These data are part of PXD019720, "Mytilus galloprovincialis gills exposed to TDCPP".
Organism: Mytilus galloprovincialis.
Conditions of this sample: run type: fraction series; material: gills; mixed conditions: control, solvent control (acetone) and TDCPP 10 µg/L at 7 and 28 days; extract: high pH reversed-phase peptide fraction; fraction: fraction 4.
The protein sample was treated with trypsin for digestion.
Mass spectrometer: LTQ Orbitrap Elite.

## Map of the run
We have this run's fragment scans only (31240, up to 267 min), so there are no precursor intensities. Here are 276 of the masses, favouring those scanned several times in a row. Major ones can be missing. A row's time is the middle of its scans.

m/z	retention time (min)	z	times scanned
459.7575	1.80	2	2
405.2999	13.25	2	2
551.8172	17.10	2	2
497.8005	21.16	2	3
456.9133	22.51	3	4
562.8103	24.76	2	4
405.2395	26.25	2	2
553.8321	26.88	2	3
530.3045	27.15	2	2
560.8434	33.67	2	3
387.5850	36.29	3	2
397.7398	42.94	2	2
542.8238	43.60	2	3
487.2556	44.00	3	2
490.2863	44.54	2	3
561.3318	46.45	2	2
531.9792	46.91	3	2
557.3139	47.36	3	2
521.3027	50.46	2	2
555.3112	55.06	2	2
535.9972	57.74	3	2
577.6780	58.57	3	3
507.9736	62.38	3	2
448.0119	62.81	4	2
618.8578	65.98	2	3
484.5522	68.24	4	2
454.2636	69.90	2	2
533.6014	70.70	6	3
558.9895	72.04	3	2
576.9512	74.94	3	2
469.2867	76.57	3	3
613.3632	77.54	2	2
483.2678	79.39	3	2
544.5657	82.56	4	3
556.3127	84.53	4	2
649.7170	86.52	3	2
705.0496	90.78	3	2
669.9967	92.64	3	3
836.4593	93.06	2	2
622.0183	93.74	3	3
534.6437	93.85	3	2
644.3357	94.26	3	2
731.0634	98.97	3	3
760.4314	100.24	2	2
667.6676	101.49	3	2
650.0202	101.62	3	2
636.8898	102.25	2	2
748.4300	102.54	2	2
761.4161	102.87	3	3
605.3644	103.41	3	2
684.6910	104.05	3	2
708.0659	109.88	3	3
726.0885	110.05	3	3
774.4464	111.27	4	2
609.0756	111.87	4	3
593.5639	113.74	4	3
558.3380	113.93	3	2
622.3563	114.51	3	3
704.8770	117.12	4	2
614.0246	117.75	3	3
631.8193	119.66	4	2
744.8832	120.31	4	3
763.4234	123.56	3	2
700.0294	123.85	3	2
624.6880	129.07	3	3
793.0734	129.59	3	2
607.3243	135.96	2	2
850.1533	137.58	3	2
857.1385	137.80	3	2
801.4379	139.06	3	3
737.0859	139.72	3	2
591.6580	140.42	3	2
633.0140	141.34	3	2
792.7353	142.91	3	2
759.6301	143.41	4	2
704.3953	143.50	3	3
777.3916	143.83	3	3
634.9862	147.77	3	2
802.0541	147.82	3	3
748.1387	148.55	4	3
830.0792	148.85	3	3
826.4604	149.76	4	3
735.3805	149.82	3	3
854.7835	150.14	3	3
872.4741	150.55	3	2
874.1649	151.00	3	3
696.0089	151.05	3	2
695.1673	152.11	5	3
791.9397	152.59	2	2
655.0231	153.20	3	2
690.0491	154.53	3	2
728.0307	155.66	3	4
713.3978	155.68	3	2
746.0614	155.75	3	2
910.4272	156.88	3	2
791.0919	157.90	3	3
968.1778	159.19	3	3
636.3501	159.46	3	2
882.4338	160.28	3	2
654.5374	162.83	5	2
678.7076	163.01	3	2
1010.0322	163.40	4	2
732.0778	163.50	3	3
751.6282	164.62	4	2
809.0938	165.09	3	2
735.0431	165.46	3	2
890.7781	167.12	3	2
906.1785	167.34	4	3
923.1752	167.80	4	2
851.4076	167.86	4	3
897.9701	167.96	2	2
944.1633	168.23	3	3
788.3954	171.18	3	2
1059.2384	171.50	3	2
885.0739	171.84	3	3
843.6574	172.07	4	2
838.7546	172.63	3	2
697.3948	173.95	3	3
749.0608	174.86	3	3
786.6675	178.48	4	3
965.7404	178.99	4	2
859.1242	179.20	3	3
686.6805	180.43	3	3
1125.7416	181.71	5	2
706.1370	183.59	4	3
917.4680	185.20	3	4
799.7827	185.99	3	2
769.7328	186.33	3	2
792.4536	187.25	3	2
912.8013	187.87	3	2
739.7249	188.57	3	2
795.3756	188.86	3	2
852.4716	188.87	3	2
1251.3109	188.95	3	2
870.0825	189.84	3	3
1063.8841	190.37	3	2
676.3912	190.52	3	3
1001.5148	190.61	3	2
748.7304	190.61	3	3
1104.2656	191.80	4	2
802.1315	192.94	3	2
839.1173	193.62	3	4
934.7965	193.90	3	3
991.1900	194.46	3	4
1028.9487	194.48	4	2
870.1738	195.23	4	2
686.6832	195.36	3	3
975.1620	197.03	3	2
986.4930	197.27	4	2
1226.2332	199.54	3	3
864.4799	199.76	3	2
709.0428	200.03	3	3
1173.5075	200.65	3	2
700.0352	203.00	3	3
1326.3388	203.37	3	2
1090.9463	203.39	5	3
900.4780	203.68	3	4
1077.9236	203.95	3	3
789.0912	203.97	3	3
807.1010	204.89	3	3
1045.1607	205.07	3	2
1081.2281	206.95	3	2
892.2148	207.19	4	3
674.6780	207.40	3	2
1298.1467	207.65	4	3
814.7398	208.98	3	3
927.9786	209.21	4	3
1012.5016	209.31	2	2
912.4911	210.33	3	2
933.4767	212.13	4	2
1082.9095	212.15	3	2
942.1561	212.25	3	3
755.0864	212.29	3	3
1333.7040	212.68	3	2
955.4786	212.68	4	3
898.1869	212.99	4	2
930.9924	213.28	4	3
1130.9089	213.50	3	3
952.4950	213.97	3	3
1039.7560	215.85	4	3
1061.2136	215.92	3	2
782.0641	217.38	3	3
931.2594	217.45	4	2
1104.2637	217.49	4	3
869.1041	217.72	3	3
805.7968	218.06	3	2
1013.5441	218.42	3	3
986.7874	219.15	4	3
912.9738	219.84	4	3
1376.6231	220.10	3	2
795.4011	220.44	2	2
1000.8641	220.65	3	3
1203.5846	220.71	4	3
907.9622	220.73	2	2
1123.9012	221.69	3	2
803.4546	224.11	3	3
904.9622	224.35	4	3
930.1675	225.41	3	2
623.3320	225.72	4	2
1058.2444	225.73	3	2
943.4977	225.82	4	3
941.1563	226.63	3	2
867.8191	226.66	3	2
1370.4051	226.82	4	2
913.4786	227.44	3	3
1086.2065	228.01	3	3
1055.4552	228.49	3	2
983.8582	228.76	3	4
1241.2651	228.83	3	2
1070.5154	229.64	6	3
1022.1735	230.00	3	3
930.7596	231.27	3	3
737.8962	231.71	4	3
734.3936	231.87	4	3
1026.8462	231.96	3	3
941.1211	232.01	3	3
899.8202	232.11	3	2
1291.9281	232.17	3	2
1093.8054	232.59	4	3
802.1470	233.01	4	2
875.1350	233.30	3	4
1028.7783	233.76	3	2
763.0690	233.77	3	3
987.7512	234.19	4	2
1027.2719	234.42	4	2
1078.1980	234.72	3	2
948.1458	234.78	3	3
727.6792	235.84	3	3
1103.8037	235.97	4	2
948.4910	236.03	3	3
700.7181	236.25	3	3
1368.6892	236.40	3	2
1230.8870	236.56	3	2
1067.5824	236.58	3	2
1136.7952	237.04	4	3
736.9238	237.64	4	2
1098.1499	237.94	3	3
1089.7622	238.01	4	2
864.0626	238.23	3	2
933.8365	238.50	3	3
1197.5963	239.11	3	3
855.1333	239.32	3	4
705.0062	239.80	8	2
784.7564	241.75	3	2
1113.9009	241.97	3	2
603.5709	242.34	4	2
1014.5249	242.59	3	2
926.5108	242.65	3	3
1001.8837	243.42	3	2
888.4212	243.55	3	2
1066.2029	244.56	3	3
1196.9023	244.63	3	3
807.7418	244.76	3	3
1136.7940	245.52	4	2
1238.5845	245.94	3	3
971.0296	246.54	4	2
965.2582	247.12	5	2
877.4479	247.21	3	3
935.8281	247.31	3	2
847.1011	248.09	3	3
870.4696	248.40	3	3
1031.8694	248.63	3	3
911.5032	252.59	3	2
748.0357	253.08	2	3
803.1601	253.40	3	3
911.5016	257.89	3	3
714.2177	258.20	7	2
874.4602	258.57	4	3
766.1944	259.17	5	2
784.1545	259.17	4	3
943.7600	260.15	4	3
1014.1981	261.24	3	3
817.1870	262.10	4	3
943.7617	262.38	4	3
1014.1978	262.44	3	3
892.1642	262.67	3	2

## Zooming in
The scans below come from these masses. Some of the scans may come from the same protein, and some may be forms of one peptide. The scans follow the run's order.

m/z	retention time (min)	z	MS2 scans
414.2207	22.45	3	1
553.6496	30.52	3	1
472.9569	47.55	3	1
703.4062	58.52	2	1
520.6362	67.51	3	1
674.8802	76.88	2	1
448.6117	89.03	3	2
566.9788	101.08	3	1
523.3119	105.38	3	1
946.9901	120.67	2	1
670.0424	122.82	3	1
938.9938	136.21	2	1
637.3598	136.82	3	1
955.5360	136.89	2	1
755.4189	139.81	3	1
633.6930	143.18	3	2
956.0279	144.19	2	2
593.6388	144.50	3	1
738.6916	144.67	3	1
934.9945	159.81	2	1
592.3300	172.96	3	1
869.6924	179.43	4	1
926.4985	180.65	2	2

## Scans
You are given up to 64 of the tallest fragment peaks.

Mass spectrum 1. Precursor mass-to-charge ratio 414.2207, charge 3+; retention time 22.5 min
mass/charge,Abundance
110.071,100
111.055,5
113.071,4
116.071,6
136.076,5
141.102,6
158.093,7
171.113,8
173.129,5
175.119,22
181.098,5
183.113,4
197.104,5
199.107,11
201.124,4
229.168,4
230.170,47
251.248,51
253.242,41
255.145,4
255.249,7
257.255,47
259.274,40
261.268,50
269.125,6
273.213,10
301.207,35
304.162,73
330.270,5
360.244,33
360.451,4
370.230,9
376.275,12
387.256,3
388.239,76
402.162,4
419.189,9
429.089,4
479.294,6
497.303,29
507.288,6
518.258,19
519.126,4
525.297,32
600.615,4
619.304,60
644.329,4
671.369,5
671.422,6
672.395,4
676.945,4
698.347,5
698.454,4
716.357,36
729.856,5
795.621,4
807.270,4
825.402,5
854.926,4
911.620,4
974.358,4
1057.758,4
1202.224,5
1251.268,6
Sequence: [TMT6plex]-ASHPTVDER 0.99
From: Mannosyl-oligosaccharide glucosidase (MGAL_10B082027, A0A8B6FVC7)
Peak assignments:
m/z 175.119: y_1
m/z 304.162: y_2
m/z 419.189: y_3
m/z 518.258: y_4
m/z 619.304: y_5
m/z 716.357: y_6
m/z 301.207: b_1
m/z 388.239: b_2
m/z 525.297: b_3
m/z 158.093: y_1-NH3
m/z 402.162: y_3-NH3
m/z 698.347: y_6-H2O
m/z 370.230: b_2-H2O
m/z 507.288: b_3-H2O
m/z 273.213: a_1
m/z 360.244: a_2
m/z 497.303: a_3
m/z 171.113: int. PT-CO
m/z 173.129: int. TV-CO
m/z 181.098: int. PT-H2O
m/z 183.113: int. TV-H2O
m/z 199.107: int. PT
m/z 201.124: int. TV
m/z 110.071: Imm-H
m/z 230.170: whole tag

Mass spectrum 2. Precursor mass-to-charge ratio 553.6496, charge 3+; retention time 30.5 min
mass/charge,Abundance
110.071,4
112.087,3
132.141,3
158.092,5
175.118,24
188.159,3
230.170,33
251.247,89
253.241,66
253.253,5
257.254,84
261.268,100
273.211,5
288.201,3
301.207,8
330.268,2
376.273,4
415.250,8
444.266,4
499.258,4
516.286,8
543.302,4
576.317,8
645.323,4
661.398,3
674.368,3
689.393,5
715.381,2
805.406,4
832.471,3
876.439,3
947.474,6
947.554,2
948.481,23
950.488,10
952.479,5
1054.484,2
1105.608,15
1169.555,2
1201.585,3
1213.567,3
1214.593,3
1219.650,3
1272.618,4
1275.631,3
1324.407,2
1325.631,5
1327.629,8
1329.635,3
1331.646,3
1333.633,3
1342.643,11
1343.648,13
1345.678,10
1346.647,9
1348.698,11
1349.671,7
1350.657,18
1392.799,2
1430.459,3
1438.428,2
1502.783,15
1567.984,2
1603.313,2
Sequence: [TMT6plex]-ANQNK[TMT6plex]ENNIR 0.90
From: COP9 signalosome complex subunit 7 (MGAL_10B084491, A0A8B6D2R9)
Peak assignments:
m/z 175.118: y_1
m/z 288.201: y_2
m/z 516.286: y_4
m/z 645.323: y_5
m/z 301.207: b_1
m/z 415.250: b_2
m/z 543.302: b_3
m/z 158.092: y_1-NH3
m/z 499.258: y_4-NH3
m/z 273.211: a_1
m/z 112.087: Imm-R-NH3
m/z 230.170: whole tag

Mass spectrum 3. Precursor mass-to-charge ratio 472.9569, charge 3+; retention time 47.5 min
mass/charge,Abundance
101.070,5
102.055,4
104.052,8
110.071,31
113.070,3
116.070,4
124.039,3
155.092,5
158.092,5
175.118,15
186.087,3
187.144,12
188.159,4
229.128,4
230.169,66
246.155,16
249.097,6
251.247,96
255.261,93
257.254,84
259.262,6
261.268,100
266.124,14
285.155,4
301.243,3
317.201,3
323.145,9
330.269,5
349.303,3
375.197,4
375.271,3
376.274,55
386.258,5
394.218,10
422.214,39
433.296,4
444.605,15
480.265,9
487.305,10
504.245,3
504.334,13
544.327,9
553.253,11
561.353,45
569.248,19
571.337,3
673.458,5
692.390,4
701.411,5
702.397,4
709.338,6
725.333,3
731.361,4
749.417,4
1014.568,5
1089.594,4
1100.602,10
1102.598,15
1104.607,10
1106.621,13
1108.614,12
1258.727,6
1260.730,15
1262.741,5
Sequence: [TMT6plex]-VK[TMT6plex]QVEEAR 0.90
From: Spectrin beta (MGAL_10B018928, A0A8B6F9T9)
Peak assignments:
m/z 175.118: y_1
m/z 246.155: y_2
m/z 375.197: y_3
m/z 504.245: y_4
m/z 731.361: y_6
m/z 158.092: y_1-NH3
m/z 229.128: y_2-NH3
m/z 301.243: a_1
m/z 101.070: Imm-Q
m/z 102.055: Imm-E
m/z 230.169: whole tag

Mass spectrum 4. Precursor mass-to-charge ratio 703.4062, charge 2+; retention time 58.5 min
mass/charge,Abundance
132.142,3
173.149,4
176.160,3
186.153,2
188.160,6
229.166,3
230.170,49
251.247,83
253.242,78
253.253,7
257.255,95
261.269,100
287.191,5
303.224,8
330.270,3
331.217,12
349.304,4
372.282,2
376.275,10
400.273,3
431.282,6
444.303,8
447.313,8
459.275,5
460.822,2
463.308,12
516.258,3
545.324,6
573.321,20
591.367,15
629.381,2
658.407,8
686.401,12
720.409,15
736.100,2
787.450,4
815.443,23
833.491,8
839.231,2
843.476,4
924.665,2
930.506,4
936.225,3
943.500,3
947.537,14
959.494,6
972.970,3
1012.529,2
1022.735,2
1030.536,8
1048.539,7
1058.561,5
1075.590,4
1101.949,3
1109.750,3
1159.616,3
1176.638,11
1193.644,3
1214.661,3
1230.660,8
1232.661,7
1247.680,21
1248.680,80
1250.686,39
Sequence: [TMT6plex]-TQNLEQSK[TMT6plex] 0.99
From: Spectrin beta (MGAL_10B018928, A0A8B6F9T9)
Peak assignments:
m/z 376.275: y_1
m/z 463.308: y_2
m/z 591.367: y_3
m/z 720.409: y_4
m/z 833.491: y_5
m/z 947.537: y_6
m/z 1075.590: y_7
m/z 331.217: b_1
m/z 459.275: b_2
m/z 573.321: b_3
m/z 686.401: b_4
m/z 815.443: b_5
m/z 943.500: b_6
m/z 1030.536: b_7
m/z 930.506: y_6-NH3
m/z 1058.561: y_7-NH3
m/z 1012.529: b_7-H2O
m/z 303.224: a_1
m/z 431.282: a_2
m/z 545.324: a_3
m/z 658.407: a_4
m/z 787.450: a_5
m/z 230.170: whole tag

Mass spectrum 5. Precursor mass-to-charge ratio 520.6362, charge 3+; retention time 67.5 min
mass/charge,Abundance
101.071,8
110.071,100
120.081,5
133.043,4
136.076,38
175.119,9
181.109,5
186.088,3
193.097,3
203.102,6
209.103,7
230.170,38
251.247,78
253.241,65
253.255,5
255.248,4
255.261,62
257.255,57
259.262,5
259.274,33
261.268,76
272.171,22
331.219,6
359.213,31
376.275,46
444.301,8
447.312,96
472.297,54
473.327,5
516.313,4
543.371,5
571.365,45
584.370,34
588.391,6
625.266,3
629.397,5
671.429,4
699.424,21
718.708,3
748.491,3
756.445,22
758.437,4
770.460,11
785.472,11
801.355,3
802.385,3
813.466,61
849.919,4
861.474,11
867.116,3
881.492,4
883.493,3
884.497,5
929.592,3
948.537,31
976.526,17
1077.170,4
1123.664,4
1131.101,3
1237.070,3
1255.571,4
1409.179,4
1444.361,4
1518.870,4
Sequence: [TMT6plex]-ELVQGGYHAK[TMT6plex] 0.99
From: Spectrin beta (MGAL_10B018928, A0A8B6F9T9)
Peak assignments:
m/z 376.275: y_1
m/z 447.312: y_2
m/z 584.370: y_3
m/z 861.474: y_6
m/z 359.213: b_1
m/z 472.297: b_2
m/z 571.365: b_3
m/z 699.424: b_4
m/z 756.445: b_5
m/z 813.466: b_6
m/z 976.526: b_7
m/z 331.219: a_1
m/z 444.301: a_2
m/z 543.371: a_3
m/z 671.429: a_4
m/z 785.472: a_6
m/z 948.537: a_7
m/z 181.109: int. HA-CO
m/z 186.088: int. QG
m/z 209.103: int. HA
m/z 101.071: Imm-Q
m/z 110.071: Imm-H
m/z 136.076: Imm-Y
m/z 230.170: whole tag

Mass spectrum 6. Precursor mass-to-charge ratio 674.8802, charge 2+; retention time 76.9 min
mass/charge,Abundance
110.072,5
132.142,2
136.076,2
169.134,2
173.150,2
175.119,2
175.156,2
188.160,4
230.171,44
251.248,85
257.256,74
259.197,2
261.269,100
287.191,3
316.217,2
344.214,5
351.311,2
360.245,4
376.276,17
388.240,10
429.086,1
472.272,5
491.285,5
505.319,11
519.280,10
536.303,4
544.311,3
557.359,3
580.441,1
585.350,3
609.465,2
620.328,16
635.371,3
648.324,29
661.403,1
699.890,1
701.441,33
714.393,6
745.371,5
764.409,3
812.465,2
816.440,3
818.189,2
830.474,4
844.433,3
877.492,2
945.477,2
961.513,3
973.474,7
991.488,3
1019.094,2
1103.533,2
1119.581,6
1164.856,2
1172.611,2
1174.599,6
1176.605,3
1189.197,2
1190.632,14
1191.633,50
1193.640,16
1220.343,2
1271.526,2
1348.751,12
Sequence: [TMT6plex]-GTMEPVEK[TMT6plex] 0.99
From: Heat shock 70kDa protein 1/8 (MGAL_10B072421, A0A8B6E734)
Peak assignments:
m/z 376.276: y_1
m/z 505.319: y_2
m/z 701.441: y_4
m/z 830.474: y_5
m/z 961.513: y_6
m/z 287.191: b_1
m/z 388.240: b_2
m/z 519.280: b_3
m/z 648.324: b_4
m/z 745.371: b_5
m/z 844.433: b_6
m/z 973.474: b_7
m/z 812.465: y_5-H2O
m/z 259.197: a_1
m/z 360.245: a_2
m/z 491.285: a_3
m/z 620.328: a_4
m/z 1348.751: prec
m/z 230.171: whole tag

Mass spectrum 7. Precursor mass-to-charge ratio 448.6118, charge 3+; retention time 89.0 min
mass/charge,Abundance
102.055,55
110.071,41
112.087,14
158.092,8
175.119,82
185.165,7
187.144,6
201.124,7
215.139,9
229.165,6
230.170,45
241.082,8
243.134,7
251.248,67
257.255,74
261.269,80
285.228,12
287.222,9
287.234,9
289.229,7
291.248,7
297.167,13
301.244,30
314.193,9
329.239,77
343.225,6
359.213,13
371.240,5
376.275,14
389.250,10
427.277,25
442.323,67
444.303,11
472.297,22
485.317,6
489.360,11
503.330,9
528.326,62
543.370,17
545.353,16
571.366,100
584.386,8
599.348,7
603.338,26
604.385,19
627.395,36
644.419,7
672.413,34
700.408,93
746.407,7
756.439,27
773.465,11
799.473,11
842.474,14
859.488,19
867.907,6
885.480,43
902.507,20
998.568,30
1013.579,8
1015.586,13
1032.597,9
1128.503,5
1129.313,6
Sequence: [TMT6plex]-VIEEVTLRR 0.99
From: Spectrin beta (MGAL_10B018928, A0A8B6F9T9)
Peak assignments:
m/z 175.119: y_1
m/z 444.303: y_3
m/z 545.353: y_4
m/z 644.419: y_5
m/z 773.465: y_6
m/z 902.507: y_7
m/z 1015.586: y_8
m/z 329.239: b_1
m/z 442.323: b_2
m/z 571.366: b_3
m/z 700.408: b_4
m/z 799.473: b_5
m/z 158.092: y_1-NH3
m/z 314.193: y_2-NH3
m/z 427.277: y_3-NH3
m/z 528.326: y_4-NH3
m/z 627.395: y_5-NH3
m/z 756.439: y_6-NH3
m/z 885.480: y_7-NH3
m/z 998.568: y_8-NH3
m/z 301.244: a_1
m/z 543.370: a_3
m/z 672.413: prec++
m/z 187.144: int. TL-CO
m/z 201.124: int. VT
m/z 215.139: int. TL
m/z 243.134: int. IE
m/z 371.240: int. TLR
m/z 102.055: Imm-E
m/z 112.087: Imm-R-NH3
m/z 230.170: whole tag

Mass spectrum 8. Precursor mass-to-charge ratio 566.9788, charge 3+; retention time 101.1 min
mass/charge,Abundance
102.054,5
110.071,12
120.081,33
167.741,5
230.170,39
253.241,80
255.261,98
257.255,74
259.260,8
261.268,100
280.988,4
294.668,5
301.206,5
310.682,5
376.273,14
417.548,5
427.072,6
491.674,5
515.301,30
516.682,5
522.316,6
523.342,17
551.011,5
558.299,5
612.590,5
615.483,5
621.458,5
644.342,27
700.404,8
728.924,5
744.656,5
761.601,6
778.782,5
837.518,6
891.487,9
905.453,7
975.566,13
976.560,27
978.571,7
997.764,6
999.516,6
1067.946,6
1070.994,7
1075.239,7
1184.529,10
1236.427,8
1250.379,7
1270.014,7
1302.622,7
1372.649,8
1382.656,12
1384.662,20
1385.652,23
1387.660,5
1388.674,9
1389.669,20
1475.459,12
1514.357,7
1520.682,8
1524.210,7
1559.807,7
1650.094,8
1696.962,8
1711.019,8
Sequence: [TMT6plex]-AVDEFNDRFK[TMT6plex] 0.90
From: Spectrin beta (MGAL_10B018928, A0A8B6F9T9)
Peak assignments:
m/z 376.273: y_1
m/z 523.342: y_2
m/z 301.206: b_1
m/z 515.301: b_3
m/z 644.342: b_4
m/z 905.453: b_6
m/z 891.487: y_5-NH3
m/z 102.054: Imm-E
m/z 120.081: Imm-F
m/z 230.170: whole tag

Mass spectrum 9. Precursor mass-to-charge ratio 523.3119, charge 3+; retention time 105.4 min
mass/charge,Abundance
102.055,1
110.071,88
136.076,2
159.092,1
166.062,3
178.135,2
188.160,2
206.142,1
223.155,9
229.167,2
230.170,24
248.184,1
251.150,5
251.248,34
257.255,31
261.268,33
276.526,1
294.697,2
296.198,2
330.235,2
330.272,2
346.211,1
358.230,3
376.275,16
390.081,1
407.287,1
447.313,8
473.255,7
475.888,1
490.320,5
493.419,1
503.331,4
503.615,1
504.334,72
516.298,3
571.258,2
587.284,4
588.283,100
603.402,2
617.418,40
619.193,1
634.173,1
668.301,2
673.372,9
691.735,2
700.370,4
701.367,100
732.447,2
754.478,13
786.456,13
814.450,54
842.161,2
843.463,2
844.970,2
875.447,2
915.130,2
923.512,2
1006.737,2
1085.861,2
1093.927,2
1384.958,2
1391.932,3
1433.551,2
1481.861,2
Sequence: [TMT6plex]-QDDLIHLGAK[TMT6plex] 0.99
From: Peptidase S54 rhomboid domain-containing protein (MGAL_10B089601, A0A8B6CKT6)
Peak assignments:
m/z 376.275: y_1
m/z 447.313: y_2
m/z 504.334: y_3
m/z 617.418: y_4
m/z 754.478: y_5
m/z 358.230: b_1
m/z 473.255: b_2
m/z 588.283: b_3
m/z 701.367: b_4
m/z 814.450: b_5
m/z 571.258: b_3-NH3
m/z 330.235: a_1
m/z 673.372: a_4
m/z 786.456: a_5
m/z 223.155: int. IH-CO
m/z 251.150: int. IH
m/z 110.071: Imm-H
m/z 230.170: whole tag

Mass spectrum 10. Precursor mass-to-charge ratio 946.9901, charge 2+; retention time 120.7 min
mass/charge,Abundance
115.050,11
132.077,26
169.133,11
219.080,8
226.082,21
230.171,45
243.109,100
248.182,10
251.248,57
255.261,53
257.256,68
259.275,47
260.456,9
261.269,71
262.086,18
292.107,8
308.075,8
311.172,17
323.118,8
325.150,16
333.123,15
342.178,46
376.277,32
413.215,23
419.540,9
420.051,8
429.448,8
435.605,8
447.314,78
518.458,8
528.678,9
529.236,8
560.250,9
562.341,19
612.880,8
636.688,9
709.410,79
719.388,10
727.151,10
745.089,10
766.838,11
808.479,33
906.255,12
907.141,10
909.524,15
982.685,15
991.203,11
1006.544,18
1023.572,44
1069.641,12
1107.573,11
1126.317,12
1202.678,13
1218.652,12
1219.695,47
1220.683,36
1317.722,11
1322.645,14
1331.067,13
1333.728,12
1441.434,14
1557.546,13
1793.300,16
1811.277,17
Sequence: NQVAM[Oxidation]NPVNTVFDAK[TMT6plex] 0.99
From: Heat shock 70kDa protein 1/8 (MGAL_10B072421, A0A8B6E734)
Peak assignments:
m/z 376.277: y_1
m/z 447.314: y_2
m/z 562.341: y_3
m/z 709.410: y_4
m/z 808.479: y_5
m/z 909.524: y_6
m/z 1023.572: y_7
m/z 1219.695: y_9
m/z 1333.728: y_10
m/z 243.109: b_2
m/z 342.178: b_3
m/z 413.215: b_4
m/z 560.250: b_5
m/z 1006.544: y_7-NH3
m/z 226.082: b_2-NH3
m/z 325.150: b_3-NH3
m/z 219.080: int. AM[Oxidation]
m/z 262.086: int. M[Oxidation]N
m/z 311.172: int. NPV
m/z 333.123: int. AM[Oxidation]N
m/z 230.171: whole tag

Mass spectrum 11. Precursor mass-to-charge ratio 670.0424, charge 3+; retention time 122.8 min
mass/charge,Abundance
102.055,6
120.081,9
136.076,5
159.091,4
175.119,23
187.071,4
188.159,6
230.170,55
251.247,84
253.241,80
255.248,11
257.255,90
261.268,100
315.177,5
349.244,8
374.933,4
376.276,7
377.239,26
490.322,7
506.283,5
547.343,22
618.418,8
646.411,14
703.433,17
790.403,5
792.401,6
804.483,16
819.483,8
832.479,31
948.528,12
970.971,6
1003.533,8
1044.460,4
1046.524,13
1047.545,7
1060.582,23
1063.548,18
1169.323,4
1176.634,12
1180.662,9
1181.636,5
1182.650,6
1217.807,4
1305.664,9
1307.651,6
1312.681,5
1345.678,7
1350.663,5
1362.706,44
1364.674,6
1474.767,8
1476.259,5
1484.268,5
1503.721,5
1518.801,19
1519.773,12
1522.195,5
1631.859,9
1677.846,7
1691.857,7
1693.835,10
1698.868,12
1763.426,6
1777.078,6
Sequence: [TMT6plex]-FLGVGEIDEGTK[TMT6plex]ER 0.99
From: Peptidase S54 rhomboid domain-containing protein (MGAL_10B089601, A0A8B6CKT6)
Peak assignments:
m/z 175.119: y_1
m/z 819.483: y_5
m/z 948.528: y_6
m/z 1063.548: y_7
m/z 1176.634: y_8
m/z 1305.664: y_9
m/z 1362.706: y_10
m/z 1518.801: y_12
m/z 1631.859: y_13
m/z 377.239: b_1
m/z 490.322: b_2
m/z 547.343: b_3
m/z 646.411: b_4
m/z 703.433: b_5
m/z 832.479: b_6
m/z 1060.582: b_8
m/z 1046.524: y_7-NH3
m/z 1345.678: y_10-NH3
m/z 349.244: a_1
m/z 618.418: a_4
m/z 804.483: a_6
m/z 102.055: Imm-E
m/z 120.081: Imm-F
m/z 230.170: whole tag

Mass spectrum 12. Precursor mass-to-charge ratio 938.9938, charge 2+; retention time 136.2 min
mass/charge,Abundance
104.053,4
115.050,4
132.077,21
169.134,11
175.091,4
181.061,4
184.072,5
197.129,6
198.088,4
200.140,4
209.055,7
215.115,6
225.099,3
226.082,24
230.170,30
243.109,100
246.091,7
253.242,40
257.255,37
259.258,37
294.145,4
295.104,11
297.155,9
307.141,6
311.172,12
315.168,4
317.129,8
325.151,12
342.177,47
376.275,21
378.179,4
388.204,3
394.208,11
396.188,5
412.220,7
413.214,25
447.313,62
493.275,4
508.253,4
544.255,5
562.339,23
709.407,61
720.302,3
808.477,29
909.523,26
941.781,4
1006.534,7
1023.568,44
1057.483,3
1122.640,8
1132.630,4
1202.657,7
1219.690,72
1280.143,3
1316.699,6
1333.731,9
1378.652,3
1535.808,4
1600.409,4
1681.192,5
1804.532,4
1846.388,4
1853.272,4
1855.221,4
Compared with scan 10, this peptide measures about 15.99 Da lighter. Shared peaks include that scan's y_2, y_3, y_4, y_5, y_6, y_7, y_9 and y_10. Shifted by that mass: scan 10's b_5 to 544.255.
Sequence: NQVAMNPVNTVFDAK[TMT6plex] 0.99
From: Heat shock 70kDa protein 1/8 (MGAL_10B072421, A0A8B6E734)
Peak assignments:
m/z 376.275: y_1
m/z 447.313: y_2
m/z 562.339: y_3
m/z 709.407: y_4
m/z 808.477: y_5
m/z 909.523: y_6
m/z 1023.568: y_7
m/z 1122.640: y_8
m/z 1219.690: y_9
m/z 1333.731: y_10
m/z 1535.808: y_12
m/z 243.109: b_2
m/z 342.177: b_3
m/z 413.214: b_4
m/z 544.255: b_5
m/z 1006.534: y_7-NH3
m/z 1202.657: y_9-NH3
m/z 1316.699: y_10-NH3
m/z 225.099: b_2-H2O
m/z 226.082: b_2-NH3
m/z 325.151: b_3-NH3
m/z 396.188: b_4-NH3
m/z 215.115: a_2
m/z 169.134: int. PV-CO
m/z 197.129: int. PV
m/z 246.091: int. MN
m/z 297.155: int. VNT-H2O
m/z 311.172: int. NPV
m/z 315.168: int. VNT
m/z 317.129: int. AMN
m/z 412.220: int. PVNT
m/z 104.053: Imm-M
m/z 230.170: whole tag

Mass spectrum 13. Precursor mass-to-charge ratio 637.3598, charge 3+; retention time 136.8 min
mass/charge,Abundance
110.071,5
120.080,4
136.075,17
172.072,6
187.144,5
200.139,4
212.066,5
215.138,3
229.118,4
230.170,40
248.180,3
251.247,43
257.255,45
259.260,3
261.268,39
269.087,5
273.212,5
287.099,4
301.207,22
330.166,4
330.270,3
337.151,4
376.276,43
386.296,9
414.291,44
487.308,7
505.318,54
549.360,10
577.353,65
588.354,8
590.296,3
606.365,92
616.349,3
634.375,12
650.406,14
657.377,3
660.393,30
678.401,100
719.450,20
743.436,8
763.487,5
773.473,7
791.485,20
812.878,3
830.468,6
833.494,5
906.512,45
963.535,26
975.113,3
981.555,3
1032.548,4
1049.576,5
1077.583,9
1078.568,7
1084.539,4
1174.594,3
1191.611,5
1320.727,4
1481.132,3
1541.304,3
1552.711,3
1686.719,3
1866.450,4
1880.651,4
Sequence: [TMT6plex]-ALYTLDGNNLTEK[TMT6plex] 0.99
From: Uncharacterized protein (MGAL_10B036217, A0A8B6EYQ6)
Peak assignments:
m/z 376.276: y_1
m/z 505.318: y_2
m/z 606.365: y_3
m/z 719.450: y_4
m/z 833.494: y_5
m/z 301.207: b_1
m/z 414.291: b_2
m/z 577.353: b_3
m/z 678.401: b_4
m/z 791.485: b_5
m/z 906.512: b_6
m/z 963.535: b_7
m/z 1077.583: b_8
m/z 1191.611: b_9
m/z 487.308: y_2-H2O
m/z 588.354: y_3-H2O
m/z 660.393: b_4-H2O
m/z 773.473: b_5-H2O
m/z 1174.594: b_9-NH3
m/z 273.212: a_1
m/z 386.296: a_2
m/z 549.360: a_3
m/z 650.406: a_4
m/z 763.487: a_5
m/z 1049.576: a_8
m/z 172.072: int. GN
m/z 187.144: int. TL-CO
m/z 215.138: int. TL
m/z 229.118: int. LD
m/z 287.099: int. DGN
m/z 330.166: int. TLD
m/z 136.075: Imm-Y
m/z 230.170: whole tag

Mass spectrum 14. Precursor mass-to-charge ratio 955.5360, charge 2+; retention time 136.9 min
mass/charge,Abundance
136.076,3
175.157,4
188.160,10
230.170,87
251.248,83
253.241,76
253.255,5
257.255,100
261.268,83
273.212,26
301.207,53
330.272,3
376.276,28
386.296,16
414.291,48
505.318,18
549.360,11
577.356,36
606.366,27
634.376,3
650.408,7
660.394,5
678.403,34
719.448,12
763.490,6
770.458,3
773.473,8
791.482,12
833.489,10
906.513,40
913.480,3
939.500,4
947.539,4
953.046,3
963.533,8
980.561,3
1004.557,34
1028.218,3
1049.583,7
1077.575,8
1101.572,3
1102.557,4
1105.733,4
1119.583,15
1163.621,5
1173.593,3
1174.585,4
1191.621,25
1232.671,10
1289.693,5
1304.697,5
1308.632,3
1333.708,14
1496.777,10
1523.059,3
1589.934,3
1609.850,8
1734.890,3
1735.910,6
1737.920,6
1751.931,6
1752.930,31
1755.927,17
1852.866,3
The same neutral mass as scan 13, in a different charge state and at about the same time. The peaks in common include that scan's b_7, b_8, b_9, y_1, y_2, y_3, y_4 and y_5.
Sequence: [TMT6plex]-ALYTLDGNNLTEK[TMT6plex] 0.99
From: Uncharacterized protein (MGAL_10B036217, A0A8B6EYQ6)
Peak assignments:
m/z 376.276: y_1
m/z 505.318: y_2
m/z 606.366: y_3
m/z 719.448: y_4
m/z 833.489: y_5
m/z 947.539: y_6
m/z 1004.557: y_7
m/z 1119.583: y_8
m/z 1232.671: y_9
m/z 1333.708: y_10
m/z 1496.777: y_11
m/z 1609.850: y_12
m/z 301.207: b_1
m/z 414.291: b_2
m/z 577.356: b_3
m/z 678.403: b_4
m/z 791.482: b_5
m/z 906.513: b_6
m/z 963.533: b_7
m/z 1077.575: b_8
m/z 1191.621: b_9
m/z 1304.697: b_10
m/z 1101.572: y_8-H2O
m/z 1102.557: y_8-NH3
m/z 660.394: b_4-H2O
m/z 773.473: b_5-H2O
m/z 1174.585: b_9-NH3
m/z 273.212: a_1
m/z 386.296: a_2
m/z 549.360: a_3
m/z 650.408: a_4
m/z 763.490: a_5
m/z 1049.583: a_8
m/z 1163.621: a_9
m/z 136.076: Imm-Y
m/z 230.170: whole tag

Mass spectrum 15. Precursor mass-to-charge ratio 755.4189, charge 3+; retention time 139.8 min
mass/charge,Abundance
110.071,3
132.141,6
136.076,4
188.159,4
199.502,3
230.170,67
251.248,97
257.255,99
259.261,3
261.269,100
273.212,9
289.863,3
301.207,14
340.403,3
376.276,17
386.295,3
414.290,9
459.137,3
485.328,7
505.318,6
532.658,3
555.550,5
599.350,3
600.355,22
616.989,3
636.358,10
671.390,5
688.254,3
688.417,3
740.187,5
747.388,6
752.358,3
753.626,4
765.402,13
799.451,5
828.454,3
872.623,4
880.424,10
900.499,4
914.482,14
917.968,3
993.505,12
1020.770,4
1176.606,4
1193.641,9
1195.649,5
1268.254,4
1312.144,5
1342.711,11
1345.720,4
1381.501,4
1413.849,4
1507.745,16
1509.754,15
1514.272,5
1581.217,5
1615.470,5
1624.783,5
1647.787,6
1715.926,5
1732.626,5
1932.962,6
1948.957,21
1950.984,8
Sequence: [TMT6plex]-ALADAQDK[TMT6plex]LDEMEK[TMT6plex] 0.99
From: Spectrin beta (MGAL_10B018928, A0A8B6F9T9)
Peak assignments:
m/z 376.276: y_1
m/z 505.318: y_2
m/z 636.358: y_3
m/z 765.402: y_4
m/z 880.424: y_5
m/z 993.505: y_6
m/z 301.207: b_1
m/z 414.290: b_2
m/z 485.328: b_3
m/z 600.355: b_4
m/z 671.390: b_5
m/z 799.451: b_6
m/z 914.482: b_7
m/z 747.388: y_4-H2O
m/z 273.212: a_1
m/z 386.295: a_2
m/z 230.170: whole tag

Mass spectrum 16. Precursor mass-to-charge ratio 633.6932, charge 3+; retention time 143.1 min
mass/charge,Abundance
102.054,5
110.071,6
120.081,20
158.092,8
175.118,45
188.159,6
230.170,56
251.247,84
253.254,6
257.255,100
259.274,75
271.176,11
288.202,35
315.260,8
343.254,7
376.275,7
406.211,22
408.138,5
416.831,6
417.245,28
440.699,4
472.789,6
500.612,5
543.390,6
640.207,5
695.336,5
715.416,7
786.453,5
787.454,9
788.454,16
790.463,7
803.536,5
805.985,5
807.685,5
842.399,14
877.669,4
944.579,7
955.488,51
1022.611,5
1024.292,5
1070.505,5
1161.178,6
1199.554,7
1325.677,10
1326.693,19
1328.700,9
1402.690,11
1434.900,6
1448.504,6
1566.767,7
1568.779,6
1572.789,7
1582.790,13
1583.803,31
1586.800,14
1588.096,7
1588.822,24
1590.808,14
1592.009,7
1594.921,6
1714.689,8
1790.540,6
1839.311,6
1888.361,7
Sequence: [TMT6plex]-LK[TMT6plex]EDLFYDEIR 0.99
From: Peptidase S54 rhomboid domain-containing protein (MGAL_10B089601, A0A8B6CKT6)
Peak assignments:
m/z 175.118: y_1
m/z 288.202: y_2
m/z 417.245: y_3
m/z 695.336: y_5
m/z 842.399: y_6
m/z 955.488: y_7
m/z 1070.505: y_8
m/z 1199.554: y_9
m/z 343.254: b_1
m/z 944.579: b_4
m/z 472.789: b_4++
m/z 158.092: y_1-NH3
m/z 271.176: y_2-NH3
m/z 315.260: a_1
m/z 408.138: int. YDE
m/z 715.416: int. K[TMT6plex]EDL
m/z 102.054: Imm-E
m/z 120.081: Imm-F
m/z 230.170: whole tag

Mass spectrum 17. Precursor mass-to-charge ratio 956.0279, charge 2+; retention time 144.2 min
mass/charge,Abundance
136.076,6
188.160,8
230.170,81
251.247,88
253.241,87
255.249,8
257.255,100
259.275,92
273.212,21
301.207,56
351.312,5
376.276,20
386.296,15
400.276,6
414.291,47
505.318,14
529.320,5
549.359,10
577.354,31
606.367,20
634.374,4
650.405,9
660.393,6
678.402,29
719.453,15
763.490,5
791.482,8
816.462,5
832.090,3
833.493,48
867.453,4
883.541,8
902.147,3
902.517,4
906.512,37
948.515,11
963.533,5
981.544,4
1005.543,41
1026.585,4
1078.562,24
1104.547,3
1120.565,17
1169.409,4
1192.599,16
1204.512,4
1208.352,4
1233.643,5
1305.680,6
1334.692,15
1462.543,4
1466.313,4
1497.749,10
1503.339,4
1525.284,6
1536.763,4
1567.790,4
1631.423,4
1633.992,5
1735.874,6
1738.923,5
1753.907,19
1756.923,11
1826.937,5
Compared with scan 13, this peptide measures about 0.98 Da heavier. Recurring here: scan 13's b_5, b_6, b_7, y_1, y_2, y_3, y_4 and y_5. Shifted by that mass: that scan's b_8 to 1078.562, b_9 to 1192.599.
Sequence: [TMT6plex]-ALYTLDGN[Deamidated]NLTEK[TMT6plex] 0.99
From: Uncharacterized protein (MGAL_10B036217, A0A8B6EYQ6)
Peak assignments:
m/z 376.276: y_1
m/z 505.318: y_2
m/z 606.367: y_3
m/z 719.453: y_4
m/z 833.493: y_5
m/z 948.515: y_6
m/z 1005.543: y_7
m/z 1120.565: y_8
m/z 1233.643: y_9
m/z 1334.692: y_10
m/z 1497.749: y_11
m/z 301.207: b_1
m/z 414.291: b_2
m/z 577.354: b_3
m/z 678.402: b_4
m/z 791.482: b_5
m/z 906.512: b_6
m/z 963.533: b_7
m/z 1078.562: b_8
m/z 1192.599: b_9
m/z 1305.680: b_10
m/z 816.462: y_5-NH3
m/z 660.393: b_4-H2O
m/z 273.212: a_1
m/z 386.296: a_2
m/z 549.359: a_3
m/z 650.405: a_4
m/z 763.490: a_5
m/z 136.076: Imm-Y
m/z 230.170: whole tag

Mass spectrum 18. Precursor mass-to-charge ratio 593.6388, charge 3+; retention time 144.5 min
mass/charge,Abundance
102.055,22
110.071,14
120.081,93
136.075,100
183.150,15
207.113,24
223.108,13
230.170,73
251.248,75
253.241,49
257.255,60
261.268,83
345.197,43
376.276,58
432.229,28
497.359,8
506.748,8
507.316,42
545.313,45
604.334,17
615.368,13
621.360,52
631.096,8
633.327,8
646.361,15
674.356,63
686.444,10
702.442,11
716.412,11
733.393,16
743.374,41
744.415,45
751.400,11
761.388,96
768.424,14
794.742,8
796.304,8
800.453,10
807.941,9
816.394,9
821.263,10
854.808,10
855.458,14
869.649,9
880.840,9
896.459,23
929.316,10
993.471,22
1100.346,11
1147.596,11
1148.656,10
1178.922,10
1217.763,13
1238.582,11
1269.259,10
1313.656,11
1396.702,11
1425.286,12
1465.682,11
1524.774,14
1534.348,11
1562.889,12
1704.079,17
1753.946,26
Sequence: [TMT6plex]-N[Deamidated]SLESYSFNMK[TMT6plex] 0.99
From: Heat shock 70kDa protein 1/8 (MGAL_10B072421, A0A8B6E734)
Peak assignments:
m/z 376.276: y_1
m/z 507.316: y_2
m/z 621.360: y_3
m/z 768.424: y_4
m/z 855.458: y_5
m/z 345.197: b_1
m/z 432.229: b_2
m/z 545.313: b_3
m/z 674.356: b_4
m/z 761.388: b_5
m/z 604.334: y_3-NH3
m/z 751.400: y_4-NH3
m/z 743.374: b_5-H2O
m/z 993.471: b_7-H2O
m/z 646.361: a_4
m/z 733.393: a_5
m/z 102.055: Imm-E
m/z 120.081: Imm-F
m/z 136.075: Imm-Y
m/z 230.170: whole tag

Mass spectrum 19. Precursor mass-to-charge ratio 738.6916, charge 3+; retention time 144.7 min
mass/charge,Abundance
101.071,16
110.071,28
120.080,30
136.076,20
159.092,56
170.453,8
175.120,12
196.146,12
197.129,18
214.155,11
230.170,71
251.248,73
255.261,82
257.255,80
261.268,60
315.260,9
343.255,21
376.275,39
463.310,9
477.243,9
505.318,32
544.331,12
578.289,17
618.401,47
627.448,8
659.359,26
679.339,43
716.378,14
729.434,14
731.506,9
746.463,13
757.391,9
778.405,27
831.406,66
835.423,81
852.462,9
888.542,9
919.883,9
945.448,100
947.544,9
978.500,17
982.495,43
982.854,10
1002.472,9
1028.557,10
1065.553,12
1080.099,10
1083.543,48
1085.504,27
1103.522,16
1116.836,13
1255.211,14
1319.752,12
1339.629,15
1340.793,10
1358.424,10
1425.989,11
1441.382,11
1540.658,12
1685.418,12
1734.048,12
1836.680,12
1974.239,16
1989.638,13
Sequence: [TMT6plex]-ISNDGDNWTFGVTTSAGSR 0.99
From: Uncharacterized protein (MGAL_10B036217, A0A8B6EYQ6)
Peak assignments:
m/z 175.120: y_1
m/z 477.243: y_5
m/z 578.289: y_6
m/z 679.339: y_7
m/z 778.405: y_8
m/z 835.423: y_9
m/z 982.495: y_10
m/z 1083.543: y_11
m/z 343.255: b_1
m/z 544.331: b_3
m/z 659.359: b_4
m/z 716.378: b_5
m/z 831.406: b_6
m/z 945.448: b_7
m/z 315.260: a_1
m/z 120.080: Imm-F
m/z 159.092: Imm-W
m/z 230.170: whole tag

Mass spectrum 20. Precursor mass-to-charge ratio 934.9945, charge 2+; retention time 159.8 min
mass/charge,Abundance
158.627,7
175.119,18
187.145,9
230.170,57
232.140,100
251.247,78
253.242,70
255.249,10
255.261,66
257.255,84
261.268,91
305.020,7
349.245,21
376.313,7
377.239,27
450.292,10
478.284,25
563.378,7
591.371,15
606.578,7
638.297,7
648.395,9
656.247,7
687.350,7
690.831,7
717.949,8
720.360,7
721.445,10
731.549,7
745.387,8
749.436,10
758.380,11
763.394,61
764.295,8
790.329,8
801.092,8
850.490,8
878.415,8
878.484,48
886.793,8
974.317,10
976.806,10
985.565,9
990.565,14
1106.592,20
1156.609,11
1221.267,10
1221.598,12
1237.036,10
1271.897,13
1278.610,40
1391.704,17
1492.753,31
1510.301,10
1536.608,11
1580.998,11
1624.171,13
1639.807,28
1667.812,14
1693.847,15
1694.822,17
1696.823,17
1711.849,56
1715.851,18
Sequence: [TMT6plex]-FTLGTEIDTTTLDGR 0.99
From: Uncharacterized protein (MGAL_10B036217, A0A8B6EYQ6)
Peak assignments:
m/z 175.119: y_1
m/z 232.140: y_2
m/z 763.394: y_7
m/z 878.415: y_8
m/z 1221.598: y_11
m/z 1278.610: y_12
m/z 1391.704: y_13
m/z 1492.753: y_14
m/z 377.239: b_1
m/z 478.284: b_2
m/z 591.371: b_3
m/z 648.395: b_4
m/z 749.436: b_5
m/z 878.484: b_6
m/z 1106.592: b_8
m/z 745.387: y_7-H2O
m/z 687.350: y_13-H2O++
m/z 349.245: a_1
m/z 450.292: a_2
m/z 563.378: a_3
m/z 721.445: a_5
m/z 850.490: a_6
m/z 230.170: whole tag

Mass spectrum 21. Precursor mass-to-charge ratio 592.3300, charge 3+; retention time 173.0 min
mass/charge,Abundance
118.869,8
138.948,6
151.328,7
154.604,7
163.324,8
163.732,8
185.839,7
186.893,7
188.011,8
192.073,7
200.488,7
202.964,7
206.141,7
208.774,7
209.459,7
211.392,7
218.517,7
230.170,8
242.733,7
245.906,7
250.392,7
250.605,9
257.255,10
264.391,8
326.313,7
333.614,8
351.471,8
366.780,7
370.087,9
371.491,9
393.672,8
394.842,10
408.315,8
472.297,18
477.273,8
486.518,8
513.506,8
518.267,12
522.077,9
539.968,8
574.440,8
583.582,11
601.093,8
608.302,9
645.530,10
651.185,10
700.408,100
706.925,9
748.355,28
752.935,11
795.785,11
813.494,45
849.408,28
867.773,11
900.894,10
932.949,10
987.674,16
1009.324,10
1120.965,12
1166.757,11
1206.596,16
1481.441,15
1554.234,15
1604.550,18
Sequence: [TMT6plex]-ELLDLITTEQQSR 0.99
From: Caspase 2 (MGAL_10B042331, A0A8B6BZ93)
Peak assignments:
m/z 518.267: y_4
m/z 748.355: y_6
m/z 849.408: y_7
m/z 472.297: b_2
m/z 700.408: b_4
m/z 813.494: b_5
m/z 230.170: whole tag

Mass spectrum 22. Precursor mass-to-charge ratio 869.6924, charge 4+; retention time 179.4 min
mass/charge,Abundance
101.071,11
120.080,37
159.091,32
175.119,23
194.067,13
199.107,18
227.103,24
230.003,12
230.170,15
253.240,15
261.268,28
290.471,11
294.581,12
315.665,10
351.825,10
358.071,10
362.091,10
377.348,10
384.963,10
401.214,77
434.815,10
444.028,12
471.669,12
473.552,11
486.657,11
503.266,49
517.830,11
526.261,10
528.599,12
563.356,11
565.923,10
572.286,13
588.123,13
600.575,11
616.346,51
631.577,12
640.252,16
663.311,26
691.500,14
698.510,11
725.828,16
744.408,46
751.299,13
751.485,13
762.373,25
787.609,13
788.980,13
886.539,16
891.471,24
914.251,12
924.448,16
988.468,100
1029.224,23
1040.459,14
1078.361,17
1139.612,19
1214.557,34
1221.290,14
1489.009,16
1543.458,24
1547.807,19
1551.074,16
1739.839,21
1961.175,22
Sequence: [TMT6plex]-GTDIQFPVGAIHRDPELWPEPEVFDPER 0.90
From: Uncharacterized protein (MGAL_10B069693, A0A8B6HRK5)
Peak assignments:
m/z 175.119: y_1
m/z 401.214: y_3
m/z 663.311: y_5
m/z 762.373: y_6
m/z 988.468: y_8
m/z 1214.557: y_10
m/z 1739.839: y_14
m/z 503.266: b_3
m/z 616.346: b_4
m/z 744.408: b_5
m/z 891.471: b_6
m/z 199.107: int. PE-CO
m/z 227.103: int. PE
m/z 101.071: Imm-Q
m/z 120.080: Imm-F
m/z 159.091: Imm-W
m/z 230.170: whole tag

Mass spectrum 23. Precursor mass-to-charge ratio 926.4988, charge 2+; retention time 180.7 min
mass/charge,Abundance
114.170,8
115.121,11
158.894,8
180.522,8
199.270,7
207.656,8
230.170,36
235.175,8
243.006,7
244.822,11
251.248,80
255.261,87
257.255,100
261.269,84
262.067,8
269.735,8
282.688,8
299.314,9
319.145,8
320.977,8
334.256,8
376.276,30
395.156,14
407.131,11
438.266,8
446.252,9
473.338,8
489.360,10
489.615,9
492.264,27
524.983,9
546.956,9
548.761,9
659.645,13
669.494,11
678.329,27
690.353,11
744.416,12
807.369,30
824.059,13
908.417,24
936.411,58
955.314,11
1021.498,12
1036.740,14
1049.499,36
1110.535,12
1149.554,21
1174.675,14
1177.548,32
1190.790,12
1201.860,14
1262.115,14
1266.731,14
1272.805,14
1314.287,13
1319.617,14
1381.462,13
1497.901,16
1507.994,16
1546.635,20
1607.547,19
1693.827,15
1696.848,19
Sequence: [TMT6plex]-FDADEELQWIK[TMT6plex] 0.95
From: Spectrin beta (MGAL_10B018928, A0A8B6F9T9)
Peak assignments:
m/z 376.276: y_1
m/z 489.360: y_2
m/z 1174.675: y_7
m/z 492.264: b_2
m/z 678.329: b_4
m/z 807.369: b_5
m/z 936.411: b_6
m/z 1049.499: b_7
m/z 1177.548: b_8
m/z 908.417: a_6
m/z 1021.498: a_7
m/z 1149.554: a_8
m/z 230.170: whole tag

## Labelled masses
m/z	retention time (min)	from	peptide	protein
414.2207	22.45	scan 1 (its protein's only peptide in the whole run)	[TMT6plex]-ASHPTVDER	Mannosyl-oligosaccharide glucosidase (A0A8B6FVC7) (rests on one peptide)
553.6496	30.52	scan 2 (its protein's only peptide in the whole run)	[TMT6plex]-ANQNK[TMT6plex]ENNIR	COP9 signalosome complex subunit 7 (A0A8B6D2R9) (rests on one peptide)
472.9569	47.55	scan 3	[TMT6plex]-VK[TMT6plex]QVEEAR	Spectrin beta (A0A8B6F9T9)
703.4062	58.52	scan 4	[TMT6plex]-TQNLEQSK[TMT6plex]	Spectrin beta (A0A8B6F9T9)
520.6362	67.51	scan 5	[TMT6plex]-ELVQGGYHAK[TMT6plex]	Spectrin beta (A0A8B6F9T9)
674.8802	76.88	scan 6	[TMT6plex]-GTMEPVEK[TMT6plex]	Heat shock 70kDa protein 1/8 (A0A8B6E734)
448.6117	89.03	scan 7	[TMT6plex]-VIEEVTLRR	Spectrin beta (A0A8B6F9T9)
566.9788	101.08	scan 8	[TMT6plex]-AVDEFNDRFK[TMT6plex]	Spectrin beta (A0A8B6F9T9)
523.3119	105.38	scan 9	[TMT6plex]-QDDLIHLGAK[TMT6plex]	Peptidase S54 rhomboid domain-containing protein (A0A8B6CKT6)
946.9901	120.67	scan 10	NQVAM[Oxidation]NPVNTVFDAK[TMT6plex]	Heat shock 70kDa protein 1/8 (A0A8B6E734)
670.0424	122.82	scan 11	[TMT6plex]-FLGVGEIDEGTK[TMT6plex]ER	Peptidase S54 rhomboid domain-containing protein (A0A8B6CKT6)
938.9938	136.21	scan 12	NQVAMNPVNTVFDAK[TMT6plex]	Heat shock 70kDa protein 1/8 (A0A8B6E734)
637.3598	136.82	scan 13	[TMT6plex]-ALYTLDGNNLTEK[TMT6plex]	Uncharacterized protein (A0A8B6EYQ6)
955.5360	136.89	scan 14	[TMT6plex]-ALYTLDGNNLTEK[TMT6plex]	Uncharacterized protein (A0A8B6EYQ6)
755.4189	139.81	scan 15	[TMT6plex]-ALADAQDK[TMT6plex]LDEMEK[TMT6plex]	Spectrin beta (A0A8B6F9T9)
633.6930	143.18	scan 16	[TMT6plex]-LK[TMT6plex]EDLFYDEIR	Peptidase S54 rhomboid domain-containing protein (A0A8B6CKT6)
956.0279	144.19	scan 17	[TMT6plex]-ALYTLDGN[Deamidated]NLTEK[TMT6plex]	Uncharacterized protein (A0A8B6EYQ6)
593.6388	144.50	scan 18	[TMT6plex]-N[Deamidated]SLESYSFNMK[TMT6plex]	Heat shock 70kDa protein 1/8 (A0A8B6E734)
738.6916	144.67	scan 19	[TMT6plex]-ISNDGDNWTFGVTTSAGSR	Uncharacterized protein (A0A8B6EYQ6)
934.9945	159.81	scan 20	[TMT6plex]-FTLGTEIDTTTLDGR	Uncharacterized protein (A0A8B6EYQ6)
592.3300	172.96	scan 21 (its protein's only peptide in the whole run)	[TMT6plex]-ELLDLITTEQQSR	Caspase 2 (A0A8B6BZ93) (rests on one peptide)
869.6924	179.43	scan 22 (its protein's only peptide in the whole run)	[TMT6plex]-GTDIQFPVGAIHRDPELWPEPEVFDPER	Uncharacterized protein (A0A8B6HRK5) (rests on one peptide)
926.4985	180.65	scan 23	[TMT6plex]-FDADEELQWIK[TMT6plex]	Spectrin beta (A0A8B6F9T9)

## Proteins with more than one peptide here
- Scans 3, 4, 5, 7, 8, 15 and 23: 7 peptides of Spectrin beta (MGAL_10B018928, A0A8B6F9T9). These scans cover residues 504-513, 1488-1501, 1560-1569, 1593-1603, 1791-1798, 2091-2098 and 2196-2204 of its 2377 residues.
- Scans 6, 10, 12 and 18: 3 peptides of Heat shock 70kDa protein 1/8 (MGAL_10B072421, A0A8B6E734). These scans cover residues 58-72, 313-320 and 541-551 of its 654 residues.
- Scans 9, 11 and 16: 3 peptides of Peptidase S54 rhomboid domain-containing protein (MGAL_10B089601, A0A8B6CKT6). These scans cover residues 7-20, 109-119 and 324-333 of its 734 residues.
- Scans 13, 14, 17, 19 and 20: 3 peptides of Uncharacterized protein (MGAL_10B036217, A0A8B6EYQ6). These scans cover residues 47-65, 69-83 and 87-99 of its 136 residues.